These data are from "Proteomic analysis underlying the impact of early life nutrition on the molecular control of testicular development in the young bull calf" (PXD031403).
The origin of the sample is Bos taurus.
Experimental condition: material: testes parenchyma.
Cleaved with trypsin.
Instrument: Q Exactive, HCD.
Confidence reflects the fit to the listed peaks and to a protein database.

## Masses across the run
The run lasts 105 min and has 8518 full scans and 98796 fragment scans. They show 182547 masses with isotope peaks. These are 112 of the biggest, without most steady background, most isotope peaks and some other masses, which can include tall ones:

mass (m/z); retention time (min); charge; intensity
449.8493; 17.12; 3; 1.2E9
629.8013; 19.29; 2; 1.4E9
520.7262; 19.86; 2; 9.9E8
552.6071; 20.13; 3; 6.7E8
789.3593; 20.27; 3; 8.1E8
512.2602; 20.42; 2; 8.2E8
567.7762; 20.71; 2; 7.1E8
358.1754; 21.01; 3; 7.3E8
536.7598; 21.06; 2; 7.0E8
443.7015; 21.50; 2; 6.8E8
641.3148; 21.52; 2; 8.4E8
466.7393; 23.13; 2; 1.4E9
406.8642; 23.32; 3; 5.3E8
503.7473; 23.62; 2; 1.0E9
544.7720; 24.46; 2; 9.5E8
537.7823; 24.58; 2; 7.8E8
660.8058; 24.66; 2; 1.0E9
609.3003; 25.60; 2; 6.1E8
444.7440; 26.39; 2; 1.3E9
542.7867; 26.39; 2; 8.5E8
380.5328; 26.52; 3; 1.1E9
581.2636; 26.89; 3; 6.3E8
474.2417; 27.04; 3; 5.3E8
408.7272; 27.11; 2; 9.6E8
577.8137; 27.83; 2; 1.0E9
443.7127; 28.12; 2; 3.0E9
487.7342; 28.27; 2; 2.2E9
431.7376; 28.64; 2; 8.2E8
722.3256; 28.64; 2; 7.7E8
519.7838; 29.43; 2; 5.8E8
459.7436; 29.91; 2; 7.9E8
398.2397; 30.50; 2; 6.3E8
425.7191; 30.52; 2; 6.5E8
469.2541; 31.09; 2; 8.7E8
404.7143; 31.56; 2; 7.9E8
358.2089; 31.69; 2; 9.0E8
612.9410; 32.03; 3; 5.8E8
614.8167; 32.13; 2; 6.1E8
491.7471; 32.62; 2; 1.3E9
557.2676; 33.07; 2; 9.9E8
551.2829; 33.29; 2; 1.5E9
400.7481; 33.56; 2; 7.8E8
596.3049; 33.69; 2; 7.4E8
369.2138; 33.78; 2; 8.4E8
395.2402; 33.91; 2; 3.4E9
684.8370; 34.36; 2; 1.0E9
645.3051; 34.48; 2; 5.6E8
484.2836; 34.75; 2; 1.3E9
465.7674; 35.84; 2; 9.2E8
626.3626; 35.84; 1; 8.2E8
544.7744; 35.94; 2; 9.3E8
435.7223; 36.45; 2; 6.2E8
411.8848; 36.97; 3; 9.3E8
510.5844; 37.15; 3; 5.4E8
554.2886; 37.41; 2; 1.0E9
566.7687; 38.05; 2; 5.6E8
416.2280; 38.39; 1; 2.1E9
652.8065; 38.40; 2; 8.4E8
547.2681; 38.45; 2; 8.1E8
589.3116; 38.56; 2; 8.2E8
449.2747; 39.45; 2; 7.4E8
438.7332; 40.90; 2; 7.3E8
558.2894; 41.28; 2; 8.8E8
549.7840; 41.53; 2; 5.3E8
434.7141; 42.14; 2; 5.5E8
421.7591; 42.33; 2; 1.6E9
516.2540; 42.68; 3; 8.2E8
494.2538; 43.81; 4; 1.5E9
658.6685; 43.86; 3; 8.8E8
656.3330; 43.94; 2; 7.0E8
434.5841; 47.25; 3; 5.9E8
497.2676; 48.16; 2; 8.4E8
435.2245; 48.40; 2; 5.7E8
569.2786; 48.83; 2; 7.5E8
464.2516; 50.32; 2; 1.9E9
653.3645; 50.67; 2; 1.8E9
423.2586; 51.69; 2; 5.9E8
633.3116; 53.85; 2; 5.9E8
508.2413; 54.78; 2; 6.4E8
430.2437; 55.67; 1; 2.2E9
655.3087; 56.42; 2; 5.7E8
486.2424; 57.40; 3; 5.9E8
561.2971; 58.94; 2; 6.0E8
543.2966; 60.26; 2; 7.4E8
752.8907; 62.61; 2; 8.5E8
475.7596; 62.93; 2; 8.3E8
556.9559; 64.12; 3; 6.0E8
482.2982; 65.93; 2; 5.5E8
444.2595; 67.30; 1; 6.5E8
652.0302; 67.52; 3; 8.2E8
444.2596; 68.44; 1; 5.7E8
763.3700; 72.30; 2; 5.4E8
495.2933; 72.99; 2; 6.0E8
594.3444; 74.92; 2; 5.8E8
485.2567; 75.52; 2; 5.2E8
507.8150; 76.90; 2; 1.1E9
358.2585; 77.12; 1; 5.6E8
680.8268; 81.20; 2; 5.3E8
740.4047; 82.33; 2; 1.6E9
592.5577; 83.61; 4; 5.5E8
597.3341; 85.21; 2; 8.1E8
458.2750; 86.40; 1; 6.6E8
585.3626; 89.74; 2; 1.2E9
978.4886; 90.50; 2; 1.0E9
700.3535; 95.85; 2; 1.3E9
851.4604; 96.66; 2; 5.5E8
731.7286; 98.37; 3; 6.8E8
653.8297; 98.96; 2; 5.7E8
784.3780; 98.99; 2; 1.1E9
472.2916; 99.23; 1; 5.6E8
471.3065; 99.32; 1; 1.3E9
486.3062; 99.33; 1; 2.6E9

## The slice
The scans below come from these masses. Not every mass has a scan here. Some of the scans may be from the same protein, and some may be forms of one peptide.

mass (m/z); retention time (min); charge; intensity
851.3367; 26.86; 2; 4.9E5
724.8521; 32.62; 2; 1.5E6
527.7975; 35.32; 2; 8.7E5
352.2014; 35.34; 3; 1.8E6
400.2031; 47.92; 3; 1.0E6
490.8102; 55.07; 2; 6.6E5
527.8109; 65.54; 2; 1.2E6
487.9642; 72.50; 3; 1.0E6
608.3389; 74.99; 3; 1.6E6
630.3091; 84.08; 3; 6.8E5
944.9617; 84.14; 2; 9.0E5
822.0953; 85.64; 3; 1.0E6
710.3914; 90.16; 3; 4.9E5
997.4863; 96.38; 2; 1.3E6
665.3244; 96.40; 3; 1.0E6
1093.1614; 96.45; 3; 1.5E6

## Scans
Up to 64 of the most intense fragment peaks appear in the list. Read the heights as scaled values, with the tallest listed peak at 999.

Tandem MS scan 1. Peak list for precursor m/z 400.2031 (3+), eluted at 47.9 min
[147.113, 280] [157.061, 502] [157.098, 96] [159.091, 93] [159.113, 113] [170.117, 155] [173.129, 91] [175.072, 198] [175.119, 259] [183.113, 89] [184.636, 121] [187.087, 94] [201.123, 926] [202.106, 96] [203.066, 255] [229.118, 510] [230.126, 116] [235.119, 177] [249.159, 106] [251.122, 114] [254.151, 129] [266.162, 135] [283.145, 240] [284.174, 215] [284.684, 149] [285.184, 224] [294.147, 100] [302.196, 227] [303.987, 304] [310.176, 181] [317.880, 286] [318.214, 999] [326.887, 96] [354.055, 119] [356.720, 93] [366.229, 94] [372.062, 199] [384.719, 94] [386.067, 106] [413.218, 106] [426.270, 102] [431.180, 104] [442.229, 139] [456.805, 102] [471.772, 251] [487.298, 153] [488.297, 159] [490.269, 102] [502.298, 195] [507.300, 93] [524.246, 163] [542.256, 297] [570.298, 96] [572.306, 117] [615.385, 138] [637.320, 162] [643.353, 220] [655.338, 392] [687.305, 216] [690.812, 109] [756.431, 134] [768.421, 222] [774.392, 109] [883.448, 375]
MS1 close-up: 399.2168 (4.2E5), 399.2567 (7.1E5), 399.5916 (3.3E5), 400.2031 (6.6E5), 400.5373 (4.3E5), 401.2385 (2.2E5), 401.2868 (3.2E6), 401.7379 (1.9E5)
Plausible peptides:
* SDIDLLEEHK [99%]
Peak labels:
- 147.113: y1
- 284.174: y2
- 413.218: y3
- 542.256: y4
- 655.338: y5
- 768.421: y6
- 384.719: y6++
- 883.448: y7
- 442.229: y7++
- 203.066: b2
- 431.180: b4
- 266.162: y2-H2O
- 524.246: y4-H2O
- 637.320: y5-H2O
- 175.072: a2

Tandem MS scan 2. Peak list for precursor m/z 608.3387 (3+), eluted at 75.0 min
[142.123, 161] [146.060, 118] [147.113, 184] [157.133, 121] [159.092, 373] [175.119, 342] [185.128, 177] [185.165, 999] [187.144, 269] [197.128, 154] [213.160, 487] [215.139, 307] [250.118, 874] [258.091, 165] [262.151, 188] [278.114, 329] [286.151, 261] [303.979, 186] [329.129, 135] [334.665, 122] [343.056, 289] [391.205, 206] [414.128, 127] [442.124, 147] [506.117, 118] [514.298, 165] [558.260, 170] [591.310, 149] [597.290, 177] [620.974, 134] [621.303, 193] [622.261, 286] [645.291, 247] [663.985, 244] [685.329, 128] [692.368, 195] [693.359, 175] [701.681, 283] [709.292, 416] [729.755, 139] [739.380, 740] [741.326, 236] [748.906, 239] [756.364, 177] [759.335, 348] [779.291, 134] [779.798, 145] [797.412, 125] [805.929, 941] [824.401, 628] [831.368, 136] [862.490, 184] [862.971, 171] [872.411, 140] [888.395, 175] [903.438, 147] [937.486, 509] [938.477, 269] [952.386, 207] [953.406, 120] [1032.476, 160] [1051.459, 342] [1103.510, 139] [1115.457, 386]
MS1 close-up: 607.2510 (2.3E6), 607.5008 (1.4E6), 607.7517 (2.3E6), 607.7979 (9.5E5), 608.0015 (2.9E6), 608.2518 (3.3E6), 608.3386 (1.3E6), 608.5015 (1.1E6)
Plausible peptides:
* VLNLNEELRDIPQAAK [90%]
Peak labels:
- 147.113: y1
- 514.298: y5
- 692.368: y12++
- 748.906: y13++
- 805.929: y14++
- 213.160: b2
- 797.412: y14-NH3++
- 185.165: a2
Likely co-fragmented peptide: IAEFAFEYAR [z=2] - y1 175.119, b2 185.128, y5 685.329, y6 756.364, y7 903.438, y8 1032.476, y9 1103.510

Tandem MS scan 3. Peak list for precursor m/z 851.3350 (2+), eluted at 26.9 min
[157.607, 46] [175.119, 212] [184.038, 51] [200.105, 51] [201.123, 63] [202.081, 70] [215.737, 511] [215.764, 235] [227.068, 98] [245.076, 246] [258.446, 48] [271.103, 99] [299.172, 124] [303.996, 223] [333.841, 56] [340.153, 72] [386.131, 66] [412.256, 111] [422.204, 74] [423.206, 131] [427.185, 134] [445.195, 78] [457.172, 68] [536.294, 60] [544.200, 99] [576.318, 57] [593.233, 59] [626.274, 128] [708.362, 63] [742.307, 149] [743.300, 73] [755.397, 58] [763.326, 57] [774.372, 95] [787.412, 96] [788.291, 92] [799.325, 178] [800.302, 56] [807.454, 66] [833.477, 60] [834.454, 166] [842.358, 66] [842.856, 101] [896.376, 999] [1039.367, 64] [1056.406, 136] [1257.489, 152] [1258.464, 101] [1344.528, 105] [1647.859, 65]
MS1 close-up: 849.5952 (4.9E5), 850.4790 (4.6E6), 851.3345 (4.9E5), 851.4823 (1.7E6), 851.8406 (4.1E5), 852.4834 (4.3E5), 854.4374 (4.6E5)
Plausible peptides:
* EDLSSNC(cam)PGPTSADHD [99%]
Peak labels:
- 271.103: y2
- 386.131: y3
- 457.172: y4
- 544.200: y5
- 742.307: y7
- 799.325: y8
- 896.376: y9
- 1056.406: y10
- 1257.489: y12
- 1344.528: y13
- 245.076: b2
- 445.195: b4
- 227.068: b2-H2O
- 340.153: b3-H2O
- 427.185: b4-H2O
- 788.291: b7-H2O
- 201.123: int LS
- 202.081: int SN

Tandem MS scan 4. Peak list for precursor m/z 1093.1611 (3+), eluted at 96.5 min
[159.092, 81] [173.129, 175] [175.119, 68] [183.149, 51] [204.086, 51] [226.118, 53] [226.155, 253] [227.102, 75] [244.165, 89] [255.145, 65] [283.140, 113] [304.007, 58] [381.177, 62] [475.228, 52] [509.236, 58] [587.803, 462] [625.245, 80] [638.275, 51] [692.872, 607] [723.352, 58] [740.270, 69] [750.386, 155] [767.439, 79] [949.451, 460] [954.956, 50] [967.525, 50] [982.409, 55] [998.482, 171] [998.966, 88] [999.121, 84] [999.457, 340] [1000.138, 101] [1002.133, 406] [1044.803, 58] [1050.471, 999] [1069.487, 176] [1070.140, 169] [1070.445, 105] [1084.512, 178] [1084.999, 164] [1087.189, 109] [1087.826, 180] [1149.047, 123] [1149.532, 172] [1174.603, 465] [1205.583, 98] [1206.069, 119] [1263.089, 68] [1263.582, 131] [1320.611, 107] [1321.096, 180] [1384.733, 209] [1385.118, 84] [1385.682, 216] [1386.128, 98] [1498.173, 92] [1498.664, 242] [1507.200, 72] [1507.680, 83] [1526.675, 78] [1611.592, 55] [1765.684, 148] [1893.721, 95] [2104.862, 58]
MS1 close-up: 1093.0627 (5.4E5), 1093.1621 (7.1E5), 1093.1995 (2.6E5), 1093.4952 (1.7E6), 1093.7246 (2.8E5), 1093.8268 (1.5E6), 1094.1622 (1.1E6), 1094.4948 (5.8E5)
Plausible peptides:
* AGPGPEEDDLEGDSFFDDPIPKPEAAYGWR [99%]
Peak labels:
- 175.119: y1
- 723.352: y6
- 949.451: y8
- 475.228: y8++
- 1174.603: y10
- 587.803: y10++
- 1384.733: y12
- 692.872: y12++
- 750.386: y13++
- 954.956: y16++
- 998.482: y17++
- 1084.512: y19++
- 1149.047: y20++
- 1205.583: y21++
- 1263.089: y22++
- 1320.611: y23++
- 1385.118: y24++
- 1498.173: y26++
- 1526.675: y27++
- 1050.471: y28+++
- 226.118: b3
- 283.140: b4
- 509.236: b6
- 638.275: b7
- 1893.721: b18
- 255.145: a4
- 226.155: int PK
- 227.102: int PE
- 381.177: int PGPE
- 625.245: int PGPEED
- 159.092: Imm-W
- 1263.582: y22++ M+1
- 1498.664: y26++ M+1

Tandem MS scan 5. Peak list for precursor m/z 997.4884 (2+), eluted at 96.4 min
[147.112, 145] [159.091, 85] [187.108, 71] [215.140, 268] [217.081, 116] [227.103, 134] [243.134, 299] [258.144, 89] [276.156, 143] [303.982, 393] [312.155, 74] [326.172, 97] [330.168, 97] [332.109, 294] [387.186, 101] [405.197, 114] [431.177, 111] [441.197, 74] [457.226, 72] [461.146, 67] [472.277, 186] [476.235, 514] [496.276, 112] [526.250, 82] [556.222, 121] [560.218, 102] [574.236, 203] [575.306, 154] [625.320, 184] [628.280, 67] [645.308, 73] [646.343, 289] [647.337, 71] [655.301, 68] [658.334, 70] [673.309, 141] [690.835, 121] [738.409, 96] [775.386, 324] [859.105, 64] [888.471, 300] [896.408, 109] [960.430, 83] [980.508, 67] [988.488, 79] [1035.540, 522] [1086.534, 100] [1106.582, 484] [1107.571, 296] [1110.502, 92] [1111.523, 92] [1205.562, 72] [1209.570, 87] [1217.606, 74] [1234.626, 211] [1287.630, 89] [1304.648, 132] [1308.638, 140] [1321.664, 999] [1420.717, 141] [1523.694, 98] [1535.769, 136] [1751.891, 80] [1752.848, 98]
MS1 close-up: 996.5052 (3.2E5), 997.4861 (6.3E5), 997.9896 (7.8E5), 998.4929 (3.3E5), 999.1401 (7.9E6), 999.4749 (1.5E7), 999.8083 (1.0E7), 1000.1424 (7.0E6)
Plausible peptides:
* LESEDVSQAFLEAVAEEK [99%]
Peak labels:
- 147.112: y1
- 276.156: y2
- 405.197: y3
- 476.235: y4
- 575.306: y5
- 646.343: y6
- 775.386: y7
- 888.471: y8
- 1035.540: y9
- 1106.582: y10
- 1234.626: y11
- 1321.664: y12
- 1420.717: y13
- 1535.769: y14
- 243.134: b2
- 330.168: b3
- 574.236: b5
- 673.309: b6
- 258.144: y2-H2O
- 387.186: y3-H2O
- 1217.606: y11-NH3
- 1304.648: y12-NH3
- 312.155: b3-H2O
- 441.197: b4-H2O
- 556.222: b5-H2O
- 655.301: b6-H2O
- 215.140: a2
- 645.308: a6
- 988.488: precursor-H2O++
- 187.108: int VS
- 217.081: int ES
- 332.109: int SED
- 431.177: int SEDV

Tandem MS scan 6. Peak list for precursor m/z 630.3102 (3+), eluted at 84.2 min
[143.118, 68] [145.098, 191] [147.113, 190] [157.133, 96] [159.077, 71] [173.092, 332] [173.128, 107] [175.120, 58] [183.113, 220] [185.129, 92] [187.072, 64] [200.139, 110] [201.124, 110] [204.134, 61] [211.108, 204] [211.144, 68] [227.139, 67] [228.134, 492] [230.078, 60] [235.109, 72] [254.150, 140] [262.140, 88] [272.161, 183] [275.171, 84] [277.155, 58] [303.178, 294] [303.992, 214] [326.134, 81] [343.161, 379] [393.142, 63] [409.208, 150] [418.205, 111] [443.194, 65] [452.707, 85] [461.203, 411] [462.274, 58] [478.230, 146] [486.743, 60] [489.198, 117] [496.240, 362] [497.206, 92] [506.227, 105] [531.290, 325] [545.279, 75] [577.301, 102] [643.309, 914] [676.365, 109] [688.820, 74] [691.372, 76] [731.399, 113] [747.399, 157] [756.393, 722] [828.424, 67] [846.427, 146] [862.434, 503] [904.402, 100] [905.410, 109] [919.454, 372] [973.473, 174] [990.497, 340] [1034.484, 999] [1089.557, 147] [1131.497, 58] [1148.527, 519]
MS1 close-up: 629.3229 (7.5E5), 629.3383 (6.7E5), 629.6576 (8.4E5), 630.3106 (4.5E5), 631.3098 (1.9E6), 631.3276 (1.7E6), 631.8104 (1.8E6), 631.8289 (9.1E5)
Plausible peptides:
* ASLLADEEDVDTVLDQR [90%]
Peak labels:
- 175.120: y1
- 303.178: y2
- 418.205: y3
- 531.290: y4
- 731.399: y6
- 846.427: y7
- 159.077: b2
- 272.161: b3
- 828.424: y7-H2O
- 254.150: b3-H2O
Likely co-fragmented peptide: LNDYIFSFDK [z=2] - y1 147.113, b2 228.134, y2 262.140, b3 343.161, y3 409.208, y4 496.240, b4 506.227, y5 643.309, y6 756.393, y7 919.454, y8 1034.484, y9 1148.527

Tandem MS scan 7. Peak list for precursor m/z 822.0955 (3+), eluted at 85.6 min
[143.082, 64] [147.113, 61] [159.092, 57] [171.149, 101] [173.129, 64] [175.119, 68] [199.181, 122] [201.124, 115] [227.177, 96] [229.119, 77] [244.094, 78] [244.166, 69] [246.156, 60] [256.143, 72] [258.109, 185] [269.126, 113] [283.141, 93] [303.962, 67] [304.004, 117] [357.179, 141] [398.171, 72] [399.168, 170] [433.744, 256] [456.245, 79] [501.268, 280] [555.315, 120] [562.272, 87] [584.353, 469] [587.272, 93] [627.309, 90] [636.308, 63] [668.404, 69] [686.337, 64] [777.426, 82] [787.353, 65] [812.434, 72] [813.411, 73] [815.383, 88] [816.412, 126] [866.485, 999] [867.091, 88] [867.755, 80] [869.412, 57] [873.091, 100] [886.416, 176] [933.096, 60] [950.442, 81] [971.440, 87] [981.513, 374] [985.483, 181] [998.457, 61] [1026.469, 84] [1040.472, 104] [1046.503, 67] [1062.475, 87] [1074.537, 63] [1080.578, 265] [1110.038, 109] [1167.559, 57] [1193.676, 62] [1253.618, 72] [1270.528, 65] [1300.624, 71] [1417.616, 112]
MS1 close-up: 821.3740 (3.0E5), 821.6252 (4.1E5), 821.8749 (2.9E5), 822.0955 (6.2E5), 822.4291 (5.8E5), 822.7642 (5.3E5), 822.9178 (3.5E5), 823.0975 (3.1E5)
Plausible peptides:
* VTEQEVEAVGQTLVDPGQPLQAR [99%]
Peak labels:
- 175.119: y1
- 246.156: y2
- 584.353: y5
- 866.485: y8
- 433.744: y8++
- 981.513: y9
- 1080.578: y10
- 1193.676: y11
- 201.124: b2
- 587.272: b5
- 686.337: b6
- 815.383: b7
- 886.416: b8
- 985.483: b9
- 173.129: a2
- 816.412: precursor-NH3+++
- 229.119: int EV
- 258.109: int EQ
- 283.141: int PGQ
- 357.179: int QEV

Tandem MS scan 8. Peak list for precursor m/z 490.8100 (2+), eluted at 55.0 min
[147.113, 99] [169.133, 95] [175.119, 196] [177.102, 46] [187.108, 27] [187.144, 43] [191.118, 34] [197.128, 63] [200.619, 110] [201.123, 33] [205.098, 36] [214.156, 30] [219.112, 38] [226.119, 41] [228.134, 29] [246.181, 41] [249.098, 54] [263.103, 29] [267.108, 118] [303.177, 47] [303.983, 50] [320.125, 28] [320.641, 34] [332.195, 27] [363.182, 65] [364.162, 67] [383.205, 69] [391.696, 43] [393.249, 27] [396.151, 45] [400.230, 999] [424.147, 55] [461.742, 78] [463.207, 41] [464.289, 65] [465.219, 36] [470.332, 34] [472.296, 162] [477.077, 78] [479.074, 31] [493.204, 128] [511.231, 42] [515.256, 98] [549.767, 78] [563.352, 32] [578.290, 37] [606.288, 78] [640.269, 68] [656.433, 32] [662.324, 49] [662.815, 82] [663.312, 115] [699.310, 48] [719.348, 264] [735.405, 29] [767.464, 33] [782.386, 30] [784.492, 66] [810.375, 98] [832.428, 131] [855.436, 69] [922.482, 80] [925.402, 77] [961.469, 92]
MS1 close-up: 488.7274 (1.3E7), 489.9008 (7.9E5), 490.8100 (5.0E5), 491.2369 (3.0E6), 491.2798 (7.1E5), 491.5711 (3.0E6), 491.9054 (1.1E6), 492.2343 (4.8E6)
Plausible peptides:
* PVQVSPLIK [55%]
* another sequence or form [45%]
Peak labels:
- 147.113: y1
- 470.332: y4
- 656.433: y6
- 784.492: y7
- 197.128: b2
- 767.464: y7-NH3
- 169.133: a2

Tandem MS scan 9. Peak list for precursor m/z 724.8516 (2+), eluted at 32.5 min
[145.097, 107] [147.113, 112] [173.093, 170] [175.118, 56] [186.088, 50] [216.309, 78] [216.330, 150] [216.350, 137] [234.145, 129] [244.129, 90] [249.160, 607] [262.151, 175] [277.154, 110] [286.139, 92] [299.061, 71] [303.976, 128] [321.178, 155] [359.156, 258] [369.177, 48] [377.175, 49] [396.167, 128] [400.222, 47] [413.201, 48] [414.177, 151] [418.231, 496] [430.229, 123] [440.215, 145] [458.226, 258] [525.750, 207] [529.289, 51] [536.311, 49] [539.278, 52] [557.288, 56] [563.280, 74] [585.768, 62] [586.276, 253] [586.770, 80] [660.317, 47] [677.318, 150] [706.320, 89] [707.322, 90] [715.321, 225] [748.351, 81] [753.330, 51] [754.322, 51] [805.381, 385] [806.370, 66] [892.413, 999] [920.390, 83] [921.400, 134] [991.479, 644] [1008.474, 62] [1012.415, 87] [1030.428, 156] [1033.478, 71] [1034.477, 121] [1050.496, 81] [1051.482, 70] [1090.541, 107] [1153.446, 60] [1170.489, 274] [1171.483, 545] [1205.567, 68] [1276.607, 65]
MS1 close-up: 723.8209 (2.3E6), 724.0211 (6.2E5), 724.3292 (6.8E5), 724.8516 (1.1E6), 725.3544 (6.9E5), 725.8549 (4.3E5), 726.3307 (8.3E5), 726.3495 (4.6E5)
Plausible peptides:
* TAADVVSGANSVDSR [99%]
Peak labels:
- 175.118: y1
- 262.151: y2
- 377.175: y3
- 563.280: y5
- 677.318: y6
- 748.351: y7
- 805.381: y8
- 892.413: y9
- 991.479: y10
- 1090.541: y11
- 1205.567: y12
- 1276.607: y13
- 173.093: b2
- 244.129: b3
- 359.156: b4
- 458.226: b5
- 557.288: b6
- 440.215: b5-H2O
- 539.278: b6-H2O
- 145.097: a2
- 430.229: a5
- 186.088: int AN
- 286.139: int ADV

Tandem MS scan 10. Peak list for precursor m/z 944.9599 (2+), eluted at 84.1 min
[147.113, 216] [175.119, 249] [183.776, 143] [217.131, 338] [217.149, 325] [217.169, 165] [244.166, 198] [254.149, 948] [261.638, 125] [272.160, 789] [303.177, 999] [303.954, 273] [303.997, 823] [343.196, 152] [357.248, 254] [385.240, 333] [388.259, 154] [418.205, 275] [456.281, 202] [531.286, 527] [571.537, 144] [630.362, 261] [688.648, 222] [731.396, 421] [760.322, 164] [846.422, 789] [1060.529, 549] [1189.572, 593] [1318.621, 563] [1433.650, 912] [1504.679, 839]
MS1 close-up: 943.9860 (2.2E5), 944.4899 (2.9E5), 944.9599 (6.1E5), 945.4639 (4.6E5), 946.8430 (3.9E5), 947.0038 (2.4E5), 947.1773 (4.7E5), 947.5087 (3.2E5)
The same neutral mass as scan 6, in a different charge state and at about the same time. The peaks in common include scan 6's b3, y1, y2, y3, y4, y6 and y7.
Plausible peptides:
* ASLLADEEDVDTVLDQR [99%]
Peak labels:
- 175.119: y1
- 303.177: y2
- 418.205: y3
- 531.286: y4
- 630.362: y5
- 731.396: y6
- 846.422: y7
- 1060.529: y9
- 1189.572: y10
- 1318.621: y11
- 1433.650: y12
- 1504.679: y13
- 272.160: b3
- 385.240: b4
- 456.281: b5
- 254.149: b3-H2O
- 244.166: a3
- 357.248: a4

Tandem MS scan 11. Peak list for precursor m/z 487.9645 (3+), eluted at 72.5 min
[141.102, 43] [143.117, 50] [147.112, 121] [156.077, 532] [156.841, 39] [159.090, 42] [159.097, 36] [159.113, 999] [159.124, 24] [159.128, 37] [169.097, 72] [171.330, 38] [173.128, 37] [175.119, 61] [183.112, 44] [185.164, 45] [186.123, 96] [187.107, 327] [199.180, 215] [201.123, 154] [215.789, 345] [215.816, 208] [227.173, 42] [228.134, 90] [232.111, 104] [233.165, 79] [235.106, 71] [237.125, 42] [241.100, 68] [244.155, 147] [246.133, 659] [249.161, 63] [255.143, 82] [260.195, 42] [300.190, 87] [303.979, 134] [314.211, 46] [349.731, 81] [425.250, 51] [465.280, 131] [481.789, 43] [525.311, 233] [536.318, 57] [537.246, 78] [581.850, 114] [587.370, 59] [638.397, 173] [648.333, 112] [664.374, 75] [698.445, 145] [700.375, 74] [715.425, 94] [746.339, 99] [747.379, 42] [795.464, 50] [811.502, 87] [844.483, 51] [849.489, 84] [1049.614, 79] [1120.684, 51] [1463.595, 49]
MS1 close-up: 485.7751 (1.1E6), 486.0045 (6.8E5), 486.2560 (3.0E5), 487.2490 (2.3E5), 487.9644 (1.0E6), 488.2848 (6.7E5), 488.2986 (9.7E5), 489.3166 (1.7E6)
Plausible peptides:
* SVLISLK(cam)QAPLVH [90%]
Peak labels:
- 156.077: y1
- 255.143: y2
- 465.280: y4
- 536.318: y5
- 664.374: y6
- 849.489: y7
- 425.250: y7++
- 481.789: y8++
- 1049.614: y9
- 525.311: y9++
- 581.850: y10++
- 638.397: y11++
- 187.107: b2
- 300.190: b3
- 169.097: b2-H2O
- 159.113: a2
- 173.128: int IS-CO
- 183.112: int IS-H2O
- 199.180: int LI-CO
- 201.123: int IS
- 227.173: int LI

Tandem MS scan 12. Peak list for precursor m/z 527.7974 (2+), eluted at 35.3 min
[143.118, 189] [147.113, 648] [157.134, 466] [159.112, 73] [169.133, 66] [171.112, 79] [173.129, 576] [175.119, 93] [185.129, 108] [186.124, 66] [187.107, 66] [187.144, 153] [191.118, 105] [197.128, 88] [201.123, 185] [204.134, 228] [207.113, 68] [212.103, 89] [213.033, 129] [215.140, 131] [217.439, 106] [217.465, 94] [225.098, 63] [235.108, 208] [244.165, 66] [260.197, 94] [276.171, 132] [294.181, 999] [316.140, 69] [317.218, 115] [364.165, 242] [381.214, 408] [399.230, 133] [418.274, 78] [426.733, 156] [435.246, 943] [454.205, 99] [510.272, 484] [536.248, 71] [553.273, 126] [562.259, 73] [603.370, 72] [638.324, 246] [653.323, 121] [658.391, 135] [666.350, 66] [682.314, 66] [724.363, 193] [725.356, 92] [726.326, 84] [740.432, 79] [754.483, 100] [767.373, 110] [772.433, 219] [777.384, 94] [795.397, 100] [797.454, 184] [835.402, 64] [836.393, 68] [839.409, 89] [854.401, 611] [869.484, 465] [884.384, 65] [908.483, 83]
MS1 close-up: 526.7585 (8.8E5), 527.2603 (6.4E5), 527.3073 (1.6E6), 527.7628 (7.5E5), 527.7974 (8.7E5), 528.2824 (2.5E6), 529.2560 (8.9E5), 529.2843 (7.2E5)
Plausible peptides:
* SGIGHETLLK [90%]
Peak labels:
- 147.113: y1
- 260.197: y2
- 603.370: y5
- 740.432: y6
- 797.454: y7
- 399.230: y7++
- 682.314: b7
- 795.397: b8
- 908.483: b9
- 777.384: b8-H2O

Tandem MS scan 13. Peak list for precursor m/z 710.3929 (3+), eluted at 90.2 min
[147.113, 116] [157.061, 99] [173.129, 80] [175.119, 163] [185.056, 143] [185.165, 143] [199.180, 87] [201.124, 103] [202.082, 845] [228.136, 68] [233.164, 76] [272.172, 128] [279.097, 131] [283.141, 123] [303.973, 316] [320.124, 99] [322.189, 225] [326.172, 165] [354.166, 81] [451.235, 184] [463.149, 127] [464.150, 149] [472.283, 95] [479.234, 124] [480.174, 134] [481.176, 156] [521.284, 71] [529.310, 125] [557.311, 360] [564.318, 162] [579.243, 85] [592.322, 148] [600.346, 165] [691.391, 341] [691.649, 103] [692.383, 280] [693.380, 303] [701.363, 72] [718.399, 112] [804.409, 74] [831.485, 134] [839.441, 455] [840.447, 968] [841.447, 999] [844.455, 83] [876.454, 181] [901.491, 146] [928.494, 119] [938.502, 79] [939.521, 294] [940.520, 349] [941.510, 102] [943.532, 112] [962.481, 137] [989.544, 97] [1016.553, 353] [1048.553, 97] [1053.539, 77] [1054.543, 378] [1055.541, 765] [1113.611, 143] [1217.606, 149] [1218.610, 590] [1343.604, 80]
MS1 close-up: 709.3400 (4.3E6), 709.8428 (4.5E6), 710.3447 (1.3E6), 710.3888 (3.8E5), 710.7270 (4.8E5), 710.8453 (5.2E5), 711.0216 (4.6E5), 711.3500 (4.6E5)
Plausible peptides:
* VLGGGHAVPLDPGQLETVLEK [90%]
Peak labels:
- 147.113: y1
- 718.399: y6
- 831.485: y7
- 521.284: b6
- 592.322: b7
- 691.391: b8
- 1016.553: b11
- 1113.611: b12
- 557.311: b12++
- 185.165: a2
Likely co-fragmented peptide: SNYDVFQLEFR [z=2] - y1 175.119, b2 202.082, y2 322.189, y3 451.235, b4 480.174, y4 564.318, b5 579.243, y6 839.441, y8 1053.539

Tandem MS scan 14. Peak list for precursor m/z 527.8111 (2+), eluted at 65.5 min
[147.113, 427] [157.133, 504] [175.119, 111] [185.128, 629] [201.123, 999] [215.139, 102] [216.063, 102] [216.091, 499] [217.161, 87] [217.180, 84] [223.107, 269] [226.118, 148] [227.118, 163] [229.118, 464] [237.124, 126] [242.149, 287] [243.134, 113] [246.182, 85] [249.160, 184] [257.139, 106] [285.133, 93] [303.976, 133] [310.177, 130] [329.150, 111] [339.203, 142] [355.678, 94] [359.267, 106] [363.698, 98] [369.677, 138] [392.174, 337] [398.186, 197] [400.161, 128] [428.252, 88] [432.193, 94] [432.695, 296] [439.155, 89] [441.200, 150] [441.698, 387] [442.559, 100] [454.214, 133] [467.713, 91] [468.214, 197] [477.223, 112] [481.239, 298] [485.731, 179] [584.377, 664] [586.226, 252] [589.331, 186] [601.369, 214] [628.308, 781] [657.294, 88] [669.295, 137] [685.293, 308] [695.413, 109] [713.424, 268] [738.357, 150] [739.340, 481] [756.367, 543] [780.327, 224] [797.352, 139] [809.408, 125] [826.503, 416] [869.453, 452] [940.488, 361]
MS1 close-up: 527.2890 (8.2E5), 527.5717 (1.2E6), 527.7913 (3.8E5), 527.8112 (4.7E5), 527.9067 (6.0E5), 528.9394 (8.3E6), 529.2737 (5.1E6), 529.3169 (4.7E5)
Plausible peptides:
* DLLEPQIVK [99%]
Peak labels:
- 147.113: y1
- 246.182: y2
- 359.267: y3
- 584.377: y5
- 713.424: y6
- 826.503: y7
- 229.118: b2
- 695.413: y6-H2O
- 201.123: a2
- 339.203: int PQI
Likely co-fragmented peptide: LAIQFGNYK [z=2] - b2 185.128, y2 310.177, y4 481.239, y5 628.308, y6 756.367, y7 869.453, y8 940.488

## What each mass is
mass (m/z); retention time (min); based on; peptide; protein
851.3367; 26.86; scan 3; EDLSSNC(cam)PGPTSADHD; GPATCH11
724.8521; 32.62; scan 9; TAADVVSGANSVDSR; OTUD4
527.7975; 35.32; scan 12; SGIGHETLLK; GPATCH11
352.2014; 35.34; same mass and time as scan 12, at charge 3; SGIGHETLLK; GPATCH11
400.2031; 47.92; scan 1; SDIDLLEEHK; DAAM1
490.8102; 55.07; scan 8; PVQVSPLIK (uncertain); ATP5ME, if the peptide is right
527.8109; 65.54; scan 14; DLLEPQIVK; NUP98
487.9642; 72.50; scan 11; SVLISLK(cam)QAPLVH; CLTA
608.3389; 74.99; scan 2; VLNLNEELRDIPQAAK; DAAM1
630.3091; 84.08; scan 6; ASLLADEEDVDTVLDQR; NUP98
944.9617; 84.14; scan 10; ASLLADEEDVDTVLDQR; NUP98
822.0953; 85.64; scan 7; VTEQEVEAVGQTLVDPGQPLQAR; DOHH
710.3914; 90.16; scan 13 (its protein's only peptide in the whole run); VLGGGHAVPLDPGQLETVLEK; SNX11 (rests on one peptide)
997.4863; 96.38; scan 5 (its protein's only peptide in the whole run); LESEDVSQAFLEAVAEEK; MYLK (rests on one peptide)
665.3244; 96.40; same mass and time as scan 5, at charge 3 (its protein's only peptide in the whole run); LESEDVSQAFLEAVAEEK; MYLK (rests on one peptide)
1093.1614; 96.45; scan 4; AGPGPEEDDLEGDSFFDDPIPKPEAAYGWR; CEP43

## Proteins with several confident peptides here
- Scans 1 and 2: 2 peptides of Disheveled-associated activator of morphogenesis 1 (DAAM1, A0A3Q1MPI7). These scans cover residues 765-774 and 897-912 of its 1104 residues.
- Scans 3 and 12: 2 peptides of G patch domain-containing protein 11 (GPATCH11, Q2KI19). These scans cover residues 108-117 and 245-260 of its 260 residues.
- Scans 6, 10 and 14: 2 peptides of Nuclear pore complex protein Nup98-Nup96 (NUP98, E1BCV4). These scans cover residues 978-994 and 1241-1249 of its 1799 residues.